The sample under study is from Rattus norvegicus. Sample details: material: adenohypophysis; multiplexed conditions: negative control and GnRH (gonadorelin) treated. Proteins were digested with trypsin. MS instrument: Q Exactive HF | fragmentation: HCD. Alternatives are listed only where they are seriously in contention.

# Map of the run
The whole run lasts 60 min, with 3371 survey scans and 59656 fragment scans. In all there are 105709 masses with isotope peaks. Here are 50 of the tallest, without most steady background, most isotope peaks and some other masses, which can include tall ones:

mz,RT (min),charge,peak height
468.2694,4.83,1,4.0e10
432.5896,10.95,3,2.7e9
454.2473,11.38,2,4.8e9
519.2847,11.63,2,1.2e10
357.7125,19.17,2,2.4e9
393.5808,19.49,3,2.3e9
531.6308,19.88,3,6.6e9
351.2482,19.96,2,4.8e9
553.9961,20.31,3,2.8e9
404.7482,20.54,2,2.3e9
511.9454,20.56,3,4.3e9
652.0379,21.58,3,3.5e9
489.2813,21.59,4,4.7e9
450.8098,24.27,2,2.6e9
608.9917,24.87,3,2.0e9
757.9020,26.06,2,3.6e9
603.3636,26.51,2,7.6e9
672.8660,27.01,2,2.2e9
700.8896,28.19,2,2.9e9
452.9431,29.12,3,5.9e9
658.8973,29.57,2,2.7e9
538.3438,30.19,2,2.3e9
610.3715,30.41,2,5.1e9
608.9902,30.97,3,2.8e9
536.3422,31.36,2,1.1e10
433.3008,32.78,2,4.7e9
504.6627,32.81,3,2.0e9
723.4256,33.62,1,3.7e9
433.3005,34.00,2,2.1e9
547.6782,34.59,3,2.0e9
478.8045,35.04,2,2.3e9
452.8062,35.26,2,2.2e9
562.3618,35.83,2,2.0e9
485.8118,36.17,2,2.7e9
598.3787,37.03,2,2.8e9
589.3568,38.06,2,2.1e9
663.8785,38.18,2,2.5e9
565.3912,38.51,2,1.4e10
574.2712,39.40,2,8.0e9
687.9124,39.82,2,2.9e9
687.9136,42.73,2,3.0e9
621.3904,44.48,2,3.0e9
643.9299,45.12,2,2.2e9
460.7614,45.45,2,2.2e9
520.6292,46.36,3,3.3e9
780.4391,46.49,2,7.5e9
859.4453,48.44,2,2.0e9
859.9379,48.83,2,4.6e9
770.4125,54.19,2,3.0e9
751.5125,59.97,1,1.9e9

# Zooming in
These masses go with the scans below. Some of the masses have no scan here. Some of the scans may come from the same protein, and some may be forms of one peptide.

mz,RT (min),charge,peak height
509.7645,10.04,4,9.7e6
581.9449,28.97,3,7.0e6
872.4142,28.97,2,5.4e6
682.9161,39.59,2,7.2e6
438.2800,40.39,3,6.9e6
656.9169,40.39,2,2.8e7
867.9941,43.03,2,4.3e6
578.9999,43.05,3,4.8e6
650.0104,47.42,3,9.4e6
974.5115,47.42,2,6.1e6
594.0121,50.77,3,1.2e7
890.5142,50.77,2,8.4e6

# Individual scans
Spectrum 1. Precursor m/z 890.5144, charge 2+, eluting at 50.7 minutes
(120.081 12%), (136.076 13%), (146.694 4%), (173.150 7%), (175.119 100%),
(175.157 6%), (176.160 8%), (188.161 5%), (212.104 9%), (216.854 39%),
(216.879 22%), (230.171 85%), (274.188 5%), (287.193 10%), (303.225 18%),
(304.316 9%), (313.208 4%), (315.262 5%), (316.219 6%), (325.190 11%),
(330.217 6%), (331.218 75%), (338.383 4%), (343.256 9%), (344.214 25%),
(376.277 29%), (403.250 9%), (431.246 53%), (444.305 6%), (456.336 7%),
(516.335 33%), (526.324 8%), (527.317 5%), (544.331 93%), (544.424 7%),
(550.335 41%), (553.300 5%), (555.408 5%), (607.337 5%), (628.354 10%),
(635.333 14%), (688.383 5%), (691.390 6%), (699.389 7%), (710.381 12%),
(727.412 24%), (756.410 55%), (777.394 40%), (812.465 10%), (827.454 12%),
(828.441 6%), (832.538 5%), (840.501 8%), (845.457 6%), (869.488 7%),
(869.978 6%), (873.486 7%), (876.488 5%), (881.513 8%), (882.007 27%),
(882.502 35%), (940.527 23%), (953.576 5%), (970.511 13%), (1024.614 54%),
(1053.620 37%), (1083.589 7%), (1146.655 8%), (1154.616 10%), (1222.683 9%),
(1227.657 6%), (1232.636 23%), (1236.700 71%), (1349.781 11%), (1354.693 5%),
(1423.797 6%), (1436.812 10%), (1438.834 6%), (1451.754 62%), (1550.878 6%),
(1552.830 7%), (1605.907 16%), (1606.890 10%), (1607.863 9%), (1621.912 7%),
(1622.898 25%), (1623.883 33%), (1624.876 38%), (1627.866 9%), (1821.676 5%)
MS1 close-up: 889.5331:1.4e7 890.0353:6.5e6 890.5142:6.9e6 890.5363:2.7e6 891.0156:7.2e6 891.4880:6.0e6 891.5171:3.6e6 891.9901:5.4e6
Fragment ions:
ion	m/z
y1+	175.119
b3+	544.331
cleaved tag	230.171
y11+	1236.700
b5+	756.410
y9+	1024.614
b2+	431.246
b8+	1053.620
parent-NH3++ 13C	882.502
a3+	516.335
parent-NH3++	882.007
b1+	344.214
y6+	727.412
b7+	940.527
b13+	1605.907
b6+	827.454
y6-NH3+	710.381
y12+	1349.781
internal LPN	325.190
y13+	1436.812
a2+	403.250
internal PN	212.104
b3-H2O+	526.324
y7+	840.501
parent-H2O++	881.513
a1+	316.219
y8+	953.576
internal PNLLD	553.300
Suggested sequence: [TMT6plex]-NSLPDALLPNLLDR
Posterior probability: 0.99
Protein: Dedicator of cytokinesis 7 (Dock7, A0A8I6ACL2)

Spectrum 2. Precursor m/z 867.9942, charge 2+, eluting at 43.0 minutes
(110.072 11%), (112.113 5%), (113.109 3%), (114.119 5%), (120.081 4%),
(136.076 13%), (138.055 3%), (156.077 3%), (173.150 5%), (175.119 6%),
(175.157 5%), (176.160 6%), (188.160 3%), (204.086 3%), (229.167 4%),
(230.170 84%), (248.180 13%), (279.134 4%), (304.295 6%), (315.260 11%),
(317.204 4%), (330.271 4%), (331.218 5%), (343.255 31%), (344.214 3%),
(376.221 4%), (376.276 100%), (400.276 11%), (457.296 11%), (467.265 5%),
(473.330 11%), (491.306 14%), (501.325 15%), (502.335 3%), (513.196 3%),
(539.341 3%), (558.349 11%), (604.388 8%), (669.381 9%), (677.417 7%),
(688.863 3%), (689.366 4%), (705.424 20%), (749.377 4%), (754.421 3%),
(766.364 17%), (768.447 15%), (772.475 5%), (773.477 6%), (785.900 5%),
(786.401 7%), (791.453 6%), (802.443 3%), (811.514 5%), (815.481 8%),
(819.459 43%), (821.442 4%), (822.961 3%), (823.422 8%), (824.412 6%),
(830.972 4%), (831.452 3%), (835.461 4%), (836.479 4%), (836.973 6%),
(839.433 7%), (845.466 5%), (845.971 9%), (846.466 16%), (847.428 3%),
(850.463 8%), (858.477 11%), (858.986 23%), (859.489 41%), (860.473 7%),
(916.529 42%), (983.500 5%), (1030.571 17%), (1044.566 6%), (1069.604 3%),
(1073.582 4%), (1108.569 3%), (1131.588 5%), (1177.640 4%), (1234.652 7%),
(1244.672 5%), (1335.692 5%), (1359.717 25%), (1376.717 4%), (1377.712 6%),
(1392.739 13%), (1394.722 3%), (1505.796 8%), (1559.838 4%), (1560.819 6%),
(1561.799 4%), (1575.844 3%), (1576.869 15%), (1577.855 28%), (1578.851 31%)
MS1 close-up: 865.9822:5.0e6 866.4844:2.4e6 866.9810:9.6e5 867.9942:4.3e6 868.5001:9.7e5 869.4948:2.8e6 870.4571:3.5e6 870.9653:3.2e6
Fragment ions:
ion	m/z
y1+	376.276
cleaved tag	230.170
b6+	819.459
y6+	916.529
parent-NH3++	859.489
b1+	343.255
b11+	1359.717
parent-H2O++	858.986
b5+	705.424
b8+	1030.571
b3+	501.325
y2+	491.306
y11+	1392.739
a3+	473.330
b2+	400.276
a1+	315.260
b4+	558.349
y3+	604.388
a5+	677.417
y9+	1234.652
b10+	1244.672
y10+	1335.692
b9+	1131.588
imm. F	120.081
y8+	1177.640
b6-NH3+	802.443
Suggested sequence: [TMT6plex]-LGTGFNPNTLDK[TMT6plex]
Posterior probability: 0.99
Protein: Dedicator of cytokinesis 7 (Dock7, A0A8I6ACL2)

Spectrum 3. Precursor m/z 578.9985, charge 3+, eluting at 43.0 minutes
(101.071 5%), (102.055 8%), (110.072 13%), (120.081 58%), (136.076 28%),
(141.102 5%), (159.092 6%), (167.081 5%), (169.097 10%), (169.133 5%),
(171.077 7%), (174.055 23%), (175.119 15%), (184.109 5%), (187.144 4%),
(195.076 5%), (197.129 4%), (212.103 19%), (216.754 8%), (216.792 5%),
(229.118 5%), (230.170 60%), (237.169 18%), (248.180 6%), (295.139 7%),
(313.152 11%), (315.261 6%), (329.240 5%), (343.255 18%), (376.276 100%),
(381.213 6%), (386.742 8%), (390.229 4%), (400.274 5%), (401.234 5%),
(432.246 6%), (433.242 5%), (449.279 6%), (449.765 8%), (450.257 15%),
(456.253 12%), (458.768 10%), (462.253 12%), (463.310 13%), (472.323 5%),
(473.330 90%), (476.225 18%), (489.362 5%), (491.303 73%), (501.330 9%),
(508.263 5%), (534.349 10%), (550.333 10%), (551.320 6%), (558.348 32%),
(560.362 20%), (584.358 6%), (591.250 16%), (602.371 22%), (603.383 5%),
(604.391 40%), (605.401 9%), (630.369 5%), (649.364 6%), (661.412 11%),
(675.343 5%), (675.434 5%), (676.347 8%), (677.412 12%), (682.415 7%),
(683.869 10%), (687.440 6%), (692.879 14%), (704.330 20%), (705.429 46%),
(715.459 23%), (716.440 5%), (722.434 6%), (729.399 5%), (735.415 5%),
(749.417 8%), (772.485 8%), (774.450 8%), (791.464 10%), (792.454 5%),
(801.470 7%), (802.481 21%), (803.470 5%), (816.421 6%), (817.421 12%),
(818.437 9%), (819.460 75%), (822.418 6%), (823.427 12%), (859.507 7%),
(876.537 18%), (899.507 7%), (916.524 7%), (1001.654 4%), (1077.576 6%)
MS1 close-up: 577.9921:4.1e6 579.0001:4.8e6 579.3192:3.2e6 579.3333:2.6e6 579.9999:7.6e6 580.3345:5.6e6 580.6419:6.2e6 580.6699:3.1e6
The same neutral mass as scan 2, at another charge and at about the same time. Recurring here: that scan's b1+, b2+, b3+, b4+, b6+, y1+, y2+ and y3+.
Fragment ions:
ion	m/z
y1+	376.276
a3+	473.330
b6+	819.460
y2+	491.303
cleaved tag	230.170
imm. F	120.081
y4+	705.429
y3+	604.391
b4+	558.348
internal NP	212.103
b1+	343.255
y6-NH3++	450.257
internal PNT	313.152
y6++	458.768
a6+	791.464
b3+	501.330
y6-H2O++	449.765
internal PNT-H2O	295.139
b7+	916.524
y5-H2O+	801.470
y6-NH3+	899.507
a1+	315.261
internal NP-CO	184.109
b2+	400.274
internal LD	229.118
y5-H2O++	401.234
Suggested sequence: [TMT6plex]-LGTGFNPNTLDK[TMT6plex]
Posterior probability: 0.99
Protein: Dedicator of cytokinesis 7 (Dock7, A0A8I6ACL2)

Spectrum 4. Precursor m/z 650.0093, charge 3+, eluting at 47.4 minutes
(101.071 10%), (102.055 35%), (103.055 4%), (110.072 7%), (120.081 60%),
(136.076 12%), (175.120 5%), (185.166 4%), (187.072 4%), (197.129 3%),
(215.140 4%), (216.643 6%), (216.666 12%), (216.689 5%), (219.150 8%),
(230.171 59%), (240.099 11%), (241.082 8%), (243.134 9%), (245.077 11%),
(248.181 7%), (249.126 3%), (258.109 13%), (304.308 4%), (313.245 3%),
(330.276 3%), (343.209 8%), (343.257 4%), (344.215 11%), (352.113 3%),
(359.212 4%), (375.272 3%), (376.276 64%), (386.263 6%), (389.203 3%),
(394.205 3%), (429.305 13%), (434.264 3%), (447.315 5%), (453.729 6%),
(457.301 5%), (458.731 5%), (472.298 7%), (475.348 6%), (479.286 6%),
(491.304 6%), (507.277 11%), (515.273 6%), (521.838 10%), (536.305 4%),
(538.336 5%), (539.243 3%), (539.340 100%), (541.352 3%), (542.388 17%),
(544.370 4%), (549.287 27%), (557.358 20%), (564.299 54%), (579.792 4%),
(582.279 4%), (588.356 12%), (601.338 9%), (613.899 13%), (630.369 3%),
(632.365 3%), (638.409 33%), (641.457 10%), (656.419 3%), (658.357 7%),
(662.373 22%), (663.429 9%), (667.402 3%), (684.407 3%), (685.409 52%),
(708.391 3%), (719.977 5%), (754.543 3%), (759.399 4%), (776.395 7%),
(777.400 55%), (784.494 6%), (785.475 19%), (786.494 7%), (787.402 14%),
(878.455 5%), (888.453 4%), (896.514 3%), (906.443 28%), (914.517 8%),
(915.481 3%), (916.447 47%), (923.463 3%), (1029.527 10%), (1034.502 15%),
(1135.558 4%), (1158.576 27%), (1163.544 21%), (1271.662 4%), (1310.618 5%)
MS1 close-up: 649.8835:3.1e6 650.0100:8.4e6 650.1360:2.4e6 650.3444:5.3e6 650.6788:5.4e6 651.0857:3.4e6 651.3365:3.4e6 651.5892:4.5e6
Fragment ions:
ion	m/z
y2+	539.340
y1+	376.276
imm. F	120.081
cleaved tag	230.171
b5+	777.400
imm. E	102.055
y3+	638.409
b6+	906.443
b3+	549.287
b4+	662.373
b8+	1163.544
y4+	785.475
b7+	1034.502
imm. Y	136.076
imm. Q	101.071
y5+	914.517
b9+	1310.618
y5-H2O+	896.514
b2+	434.264
Suggested sequence: [TMT6plex]-FGDLDEQEFVYK[TMT6plex]
Posterior probability: 0.99
Protein: Dedicator of cytokinesis 7 (Dock7, A0A8I6ACL2)
Looks chimeric with: [TMT6plex]-EIEGEEIEIVLAK[TMT6plex]PPDK[TMT6plex], 4+, precursor 649.88. Ions: b2+ 472.298, y2+ 491.304, y3+ 588.356, b3+ 601.338, b4+ 658.357, y4+ 685.409, b5+ 787.402, b6+ 916.447, b7+ 1029.527, b8+ 1158.576, b9+ 1271.662

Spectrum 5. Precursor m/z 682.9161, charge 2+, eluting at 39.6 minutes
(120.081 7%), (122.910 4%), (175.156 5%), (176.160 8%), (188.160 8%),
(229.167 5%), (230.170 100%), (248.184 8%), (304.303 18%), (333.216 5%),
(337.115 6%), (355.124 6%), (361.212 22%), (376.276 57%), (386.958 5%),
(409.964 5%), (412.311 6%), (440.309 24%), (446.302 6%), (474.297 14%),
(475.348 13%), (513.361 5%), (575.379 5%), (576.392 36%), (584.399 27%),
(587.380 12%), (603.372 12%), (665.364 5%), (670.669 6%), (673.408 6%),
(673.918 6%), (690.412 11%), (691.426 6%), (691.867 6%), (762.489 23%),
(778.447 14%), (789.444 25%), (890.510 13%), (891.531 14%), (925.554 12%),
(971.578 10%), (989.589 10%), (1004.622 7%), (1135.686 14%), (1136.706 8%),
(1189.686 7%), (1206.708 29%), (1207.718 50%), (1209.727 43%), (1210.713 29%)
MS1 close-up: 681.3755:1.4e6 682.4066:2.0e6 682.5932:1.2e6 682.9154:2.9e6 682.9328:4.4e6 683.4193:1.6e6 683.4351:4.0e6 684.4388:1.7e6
Fragment ions:
ion	m/z
cleaved tag	230.170
y1+	376.276
y3+	576.392
b5+	789.444
b1+	361.212
b2+	474.297
y5+	778.447
y6+	891.531
y2+	475.348
b3+	587.380
y7+	1004.622
a2+	446.302
y4+	691.426
parent-H2O++	673.918
y4-H2O+	673.408
a1+	333.216
Suggested sequence: [TMT6plex]-MILSDTVK[TMT6plex]
Posterior probability: 0.99
Protein: Dedicator of cytokinesis 7 (Dock7, A0A8I6ACL2)

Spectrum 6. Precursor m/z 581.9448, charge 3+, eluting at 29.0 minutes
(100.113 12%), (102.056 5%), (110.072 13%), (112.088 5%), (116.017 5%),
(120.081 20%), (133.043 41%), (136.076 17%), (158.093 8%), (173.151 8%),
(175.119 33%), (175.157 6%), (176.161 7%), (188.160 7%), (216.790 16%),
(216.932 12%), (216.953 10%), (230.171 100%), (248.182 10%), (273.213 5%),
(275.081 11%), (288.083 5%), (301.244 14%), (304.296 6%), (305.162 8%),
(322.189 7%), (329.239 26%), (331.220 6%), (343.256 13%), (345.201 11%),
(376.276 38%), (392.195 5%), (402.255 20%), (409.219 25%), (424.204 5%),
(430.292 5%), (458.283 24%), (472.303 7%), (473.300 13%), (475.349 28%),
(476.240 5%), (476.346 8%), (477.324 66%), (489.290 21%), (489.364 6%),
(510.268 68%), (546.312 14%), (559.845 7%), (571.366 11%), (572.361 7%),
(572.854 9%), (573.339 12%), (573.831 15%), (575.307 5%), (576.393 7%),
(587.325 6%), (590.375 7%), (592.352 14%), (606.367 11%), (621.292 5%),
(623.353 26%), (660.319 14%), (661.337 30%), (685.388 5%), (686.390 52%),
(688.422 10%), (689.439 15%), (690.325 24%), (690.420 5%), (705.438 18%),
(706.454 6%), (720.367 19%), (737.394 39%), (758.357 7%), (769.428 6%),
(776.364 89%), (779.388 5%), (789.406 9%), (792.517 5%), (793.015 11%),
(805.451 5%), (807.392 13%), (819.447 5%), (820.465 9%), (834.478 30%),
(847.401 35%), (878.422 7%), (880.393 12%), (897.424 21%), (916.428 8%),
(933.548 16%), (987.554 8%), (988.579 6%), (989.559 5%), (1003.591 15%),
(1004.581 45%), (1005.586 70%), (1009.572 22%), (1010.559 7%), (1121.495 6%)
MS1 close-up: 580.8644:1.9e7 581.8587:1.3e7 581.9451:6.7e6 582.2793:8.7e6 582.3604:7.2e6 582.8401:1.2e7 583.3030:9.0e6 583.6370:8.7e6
Fragment ions:
ion	m/z
cleaved tag	230.171
b6+	776.364
y4+	510.268
imm. C(cam)	133.043
y6+	737.394
b7+	847.401
y1+	175.119
b5+	661.337
y5+	623.353
y3+	409.219
y7+	897.424
b3+	489.290
b2+	402.255
imm. F	120.081
y6-NH3+	720.367
b4+	546.312
y7-NH3+	880.393
y1-NH3+	158.093
y2-NH3+	305.162
y2+	322.189
b6-H2O+	758.357
b1+	331.220
imm. R-NH3	112.088
internal GDD	288.083
y3-NH3+	392.195
Suggested sequence: [TMT6plex]-TASGDDAC[Carbamidomethyl]NLTSFR
Posterior probability: 0.99
Protein: Dedicator of cytokinesis 7 (Dock7, A0A8I6ACL2)

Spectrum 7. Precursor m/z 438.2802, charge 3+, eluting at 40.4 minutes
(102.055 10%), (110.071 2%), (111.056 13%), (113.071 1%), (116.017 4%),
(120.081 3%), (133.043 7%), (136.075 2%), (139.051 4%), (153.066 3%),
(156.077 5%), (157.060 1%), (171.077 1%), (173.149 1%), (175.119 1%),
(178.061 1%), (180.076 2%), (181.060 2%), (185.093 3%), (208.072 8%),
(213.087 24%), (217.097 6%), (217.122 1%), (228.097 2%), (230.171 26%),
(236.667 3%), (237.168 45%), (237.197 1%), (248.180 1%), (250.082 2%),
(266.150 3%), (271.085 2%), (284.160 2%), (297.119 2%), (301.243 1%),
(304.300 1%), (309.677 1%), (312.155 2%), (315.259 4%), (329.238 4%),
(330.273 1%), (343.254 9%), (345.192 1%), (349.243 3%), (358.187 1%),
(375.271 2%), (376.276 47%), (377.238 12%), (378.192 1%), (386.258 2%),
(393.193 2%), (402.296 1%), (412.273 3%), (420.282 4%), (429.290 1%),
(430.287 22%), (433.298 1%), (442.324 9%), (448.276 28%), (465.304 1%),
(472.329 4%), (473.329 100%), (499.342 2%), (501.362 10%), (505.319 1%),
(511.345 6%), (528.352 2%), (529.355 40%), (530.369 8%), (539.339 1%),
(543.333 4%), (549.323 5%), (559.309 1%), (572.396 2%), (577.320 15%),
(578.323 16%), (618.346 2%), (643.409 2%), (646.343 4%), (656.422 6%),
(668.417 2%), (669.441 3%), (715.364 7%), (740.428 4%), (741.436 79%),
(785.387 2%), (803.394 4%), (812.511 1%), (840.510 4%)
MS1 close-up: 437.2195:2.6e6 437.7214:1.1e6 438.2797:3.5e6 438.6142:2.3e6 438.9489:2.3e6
Fragment ions:
ion	m/z
y2+	473.329
b5+	741.436
y1+	376.276
y2++	237.168
b3+	529.355
cleaved tag	230.171
internal PD	213.087
b2+	430.287
a3+	501.362
b1+	343.254
b3-H2O+	511.345
b6+	840.510
a1+	315.259
b2-H2O+	412.273
internal PD-CO	185.093
internal SVP-H2O	266.150
internal VPD	312.155
internal SVP	284.160
y3+	572.396
a2+	402.296
a6+	812.511
Suggested sequence: [TMT6plex]-LSVPDVPK[TMT6plex]
Posterior probability: 0.98
Protein: Dedicator of cytokinesis 7 (Dock7, A0A8I6ACL2)

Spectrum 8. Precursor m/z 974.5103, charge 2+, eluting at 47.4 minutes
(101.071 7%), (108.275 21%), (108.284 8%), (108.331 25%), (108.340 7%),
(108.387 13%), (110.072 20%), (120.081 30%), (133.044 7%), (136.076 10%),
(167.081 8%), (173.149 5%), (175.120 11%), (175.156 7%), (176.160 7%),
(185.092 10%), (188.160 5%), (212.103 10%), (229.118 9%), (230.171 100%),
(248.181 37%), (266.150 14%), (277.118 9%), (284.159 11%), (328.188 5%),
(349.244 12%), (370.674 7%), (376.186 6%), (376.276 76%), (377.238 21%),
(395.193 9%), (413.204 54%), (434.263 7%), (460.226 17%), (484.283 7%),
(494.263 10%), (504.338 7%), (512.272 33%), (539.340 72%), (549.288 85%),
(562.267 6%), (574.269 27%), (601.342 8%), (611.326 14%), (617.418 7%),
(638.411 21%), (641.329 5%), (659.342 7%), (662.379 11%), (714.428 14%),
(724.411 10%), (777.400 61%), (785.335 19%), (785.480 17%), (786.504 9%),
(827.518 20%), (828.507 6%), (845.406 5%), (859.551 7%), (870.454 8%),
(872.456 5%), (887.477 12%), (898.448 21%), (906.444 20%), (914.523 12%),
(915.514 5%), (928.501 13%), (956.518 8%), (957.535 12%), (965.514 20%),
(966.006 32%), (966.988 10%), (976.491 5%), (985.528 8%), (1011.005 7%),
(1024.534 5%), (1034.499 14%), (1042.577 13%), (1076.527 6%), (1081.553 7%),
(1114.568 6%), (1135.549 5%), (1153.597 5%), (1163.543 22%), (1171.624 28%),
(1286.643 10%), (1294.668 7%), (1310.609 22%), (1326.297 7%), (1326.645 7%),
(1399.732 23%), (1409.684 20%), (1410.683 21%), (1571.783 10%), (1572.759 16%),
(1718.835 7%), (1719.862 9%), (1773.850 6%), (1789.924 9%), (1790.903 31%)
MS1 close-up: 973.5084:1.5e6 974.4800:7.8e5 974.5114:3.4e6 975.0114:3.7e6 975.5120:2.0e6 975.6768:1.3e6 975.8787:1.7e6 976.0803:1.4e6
Same neutral mass as scan 4, in a different charge state and at about the same time. Recurring here: scan 4's b7+, b8+, b9+, y1+, y2+, y3+, y4+ and y5+.
Fragment ions:
ion	m/z
cleaved tag	230.171
b3+	549.288
y1+	376.276
y2+	539.340
b5+	777.400
parent-NH3++	966.006
imm. F	120.081
y7+	1171.624
y9+	1399.732
b9+	1310.609
b8+	1163.543
y3+	638.411
b1+	377.238
b10+ 13C	1410.683
b10+	1409.684
b6+	906.444
parent-H2O++	965.514
y4+	785.480
b11+	1572.759
b7+	1034.499
y6+	1042.577
a1+	349.244
y5+	914.523
b4+	662.379
y8+	1286.643
y11+	1571.783
imm. Y	136.076
internal EF	277.118
internal DL	229.118
b2+	434.263
imm. Q	101.071
internal EFV	376.186
y7-H2O+	1153.597
a8+	1135.549
Suggested sequence: [TMT6plex]-FGDLDEQEFVYK[TMT6plex]
Posterior probability: 0.99
Protein: Dedicator of cytokinesis 7 (Dock7, A0A8I6ACL2)

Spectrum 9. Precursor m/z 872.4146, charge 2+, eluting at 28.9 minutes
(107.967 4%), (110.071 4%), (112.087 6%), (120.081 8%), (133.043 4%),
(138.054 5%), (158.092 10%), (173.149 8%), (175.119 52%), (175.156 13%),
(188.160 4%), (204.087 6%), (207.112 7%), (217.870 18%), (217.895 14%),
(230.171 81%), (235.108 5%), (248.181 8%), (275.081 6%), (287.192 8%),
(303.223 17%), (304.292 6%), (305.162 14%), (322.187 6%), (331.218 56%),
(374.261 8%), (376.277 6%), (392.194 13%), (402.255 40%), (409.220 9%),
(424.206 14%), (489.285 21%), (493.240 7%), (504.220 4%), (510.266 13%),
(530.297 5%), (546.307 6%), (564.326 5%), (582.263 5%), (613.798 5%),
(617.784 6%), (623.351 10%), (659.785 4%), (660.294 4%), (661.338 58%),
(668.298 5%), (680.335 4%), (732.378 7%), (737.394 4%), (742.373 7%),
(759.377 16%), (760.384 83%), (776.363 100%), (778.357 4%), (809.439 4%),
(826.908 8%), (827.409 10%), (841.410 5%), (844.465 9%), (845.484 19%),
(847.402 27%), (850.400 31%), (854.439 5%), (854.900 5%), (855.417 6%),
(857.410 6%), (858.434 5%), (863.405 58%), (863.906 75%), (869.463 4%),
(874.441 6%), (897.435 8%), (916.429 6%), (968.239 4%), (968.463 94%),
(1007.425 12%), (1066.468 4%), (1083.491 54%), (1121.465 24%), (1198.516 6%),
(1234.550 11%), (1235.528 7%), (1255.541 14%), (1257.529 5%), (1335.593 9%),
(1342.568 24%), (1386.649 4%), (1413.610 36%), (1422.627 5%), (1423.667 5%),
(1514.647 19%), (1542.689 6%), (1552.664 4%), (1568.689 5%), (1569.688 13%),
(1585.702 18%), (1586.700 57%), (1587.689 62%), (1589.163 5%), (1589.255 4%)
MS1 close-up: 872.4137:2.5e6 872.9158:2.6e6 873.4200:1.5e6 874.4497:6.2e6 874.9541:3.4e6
Same neutral mass as scan 6, in a different charge state and at about the same time. Shared peaks include that scan's b7+, y1+, y2+, y3+, y4+, y5+, y6+ and y7+.
Fragment ions:
ion	m/z
b6+	776.363
y8+	968.463
cleaved tag	230.171
parent-NH3++	863.906
parent-H2O++	863.405
b5+	661.338
b1+	331.218
y9+	1083.491
y1+	175.119
b2+	402.255
y13+	1413.610
b7+	847.402
b9+	1121.465
y12+	1342.568
b3+	489.285
a1+	303.223
y2-NH3+	305.162
y11+	1255.541
b13+	1569.688
y3-NH3+	392.194
y4+	510.266
b8+	1007.425
b10+	1234.550
y5+	623.351
y1-NH3+	158.092
b11+	1335.593
y3+	409.220
a2+	374.261
imm. F	120.081
y7+	897.435
y4-NH3+	493.240
internal SF-CO	207.112
b4+	546.307
imm. R-NH3	112.087
y2+	322.187
internal C[Carbamidomethyl]N	275.081
y10+	1198.516
internal SF	235.108
b12+	1422.627
b13-NH3+	1552.664
imm. C(cam)	133.043
y6+	737.394
y9-NH3+	1066.468
Suggested sequence: [TMT6plex]-TASGDDAC[Carbamidomethyl]NLTSFR
Posterior probability: 0.99
Protein: Dedicator of cytokinesis 7 (Dock7, A0A8I6ACL2)

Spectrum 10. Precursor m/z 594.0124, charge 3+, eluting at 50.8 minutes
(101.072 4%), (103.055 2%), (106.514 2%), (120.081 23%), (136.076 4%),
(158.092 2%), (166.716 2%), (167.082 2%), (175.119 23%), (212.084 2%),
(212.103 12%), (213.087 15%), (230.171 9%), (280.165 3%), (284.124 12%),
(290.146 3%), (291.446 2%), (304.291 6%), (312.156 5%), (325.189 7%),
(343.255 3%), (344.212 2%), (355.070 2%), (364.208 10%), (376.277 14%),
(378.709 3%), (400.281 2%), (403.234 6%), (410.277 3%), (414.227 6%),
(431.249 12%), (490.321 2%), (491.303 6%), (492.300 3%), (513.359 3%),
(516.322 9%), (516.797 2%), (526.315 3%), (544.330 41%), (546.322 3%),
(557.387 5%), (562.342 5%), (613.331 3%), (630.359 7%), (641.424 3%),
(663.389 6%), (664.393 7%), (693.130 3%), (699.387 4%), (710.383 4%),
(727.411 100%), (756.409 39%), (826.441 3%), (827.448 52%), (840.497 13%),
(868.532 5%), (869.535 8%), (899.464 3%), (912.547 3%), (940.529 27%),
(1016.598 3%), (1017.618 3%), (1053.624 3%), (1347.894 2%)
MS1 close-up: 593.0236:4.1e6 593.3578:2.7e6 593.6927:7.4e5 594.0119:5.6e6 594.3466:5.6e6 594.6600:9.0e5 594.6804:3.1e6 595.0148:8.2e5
Same neutral mass as scan 1, at another charge and at about the same time. Shared peaks include scan 1's b3+, b5+, b6+, b7+, b8+, y1+, y6+ and y7+.
Fragment ions:
ion	m/z
y6+	727.411
b6+	827.448
b3+	544.330
b5+	756.409
b7+	940.529
y1+	175.119
internal PD	213.087
y7+	840.497
internal PDA	284.124
b2+	431.249
internal PN	212.103
y6++	364.208
y4+	516.322
cleaved tag	230.171
y5+	630.359
internal LPN	325.189
y3+	403.234
y6-NH3+	710.383
b8+	1053.624
y5-NH3+	613.331
y2+	290.146
b3-H2O+	526.315
y1-NH3+	158.092
b1+	344.212
Suggested sequence: [TMT6plex]-NSLPDALLPNLLDR
Posterior probability: 0.99
Protein: Dedicator of cytokinesis 7 (Dock7, A0A8I6ACL2)
Looks chimeric with: [TMT6plex]-ITLPVDFVTADK[TMT6plex], 3+, precursor 593.02. Ions: y1+ 376.277, y2+ 491.303, b3+ 557.387, y3+ 562.342, y4+ 663.389, b6+ 868.532

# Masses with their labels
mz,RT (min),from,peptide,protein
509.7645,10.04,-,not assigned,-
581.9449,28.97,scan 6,[TMT6plex]-TASGDDAC[Carbamidomethyl]NLTSFR,Dock7
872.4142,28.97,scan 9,[TMT6plex]-TASGDDAC[Carbamidomethyl]NLTSFR,Dock7
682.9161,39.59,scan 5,[TMT6plex]-MILSDTVK[TMT6plex],Dock7
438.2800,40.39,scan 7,[TMT6plex]-LSVPDVPK[TMT6plex],Dock7
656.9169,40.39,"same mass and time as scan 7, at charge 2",[TMT6plex]-LSVPDVPK[TMT6plex],Dock7
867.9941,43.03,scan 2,[TMT6plex]-LGTGFNPNTLDK[TMT6plex],Dock7
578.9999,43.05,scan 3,[TMT6plex]-LGTGFNPNTLDK[TMT6plex],Dock7
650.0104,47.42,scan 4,[TMT6plex]-FGDLDEQEFVYK[TMT6plex],Dock7
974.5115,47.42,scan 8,[TMT6plex]-FGDLDEQEFVYK[TMT6plex],Dock7
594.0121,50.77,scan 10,[TMT6plex]-NSLPDALLPNLLDR,Dock7
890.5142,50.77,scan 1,[TMT6plex]-NSLPDALLPNLLDR,Dock7

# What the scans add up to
- Scans 1, 2, 3, 4, 5, 6, 7, 8, 9 and 10: 6 peptides of Dedicator of cytokinesis 7 (Dock7, A0A8I6ACL2). These scans cover residues 134-145, 200-213, 251-258, 450-463, 1642-1649 and 1843-1854 of its 2131 residues.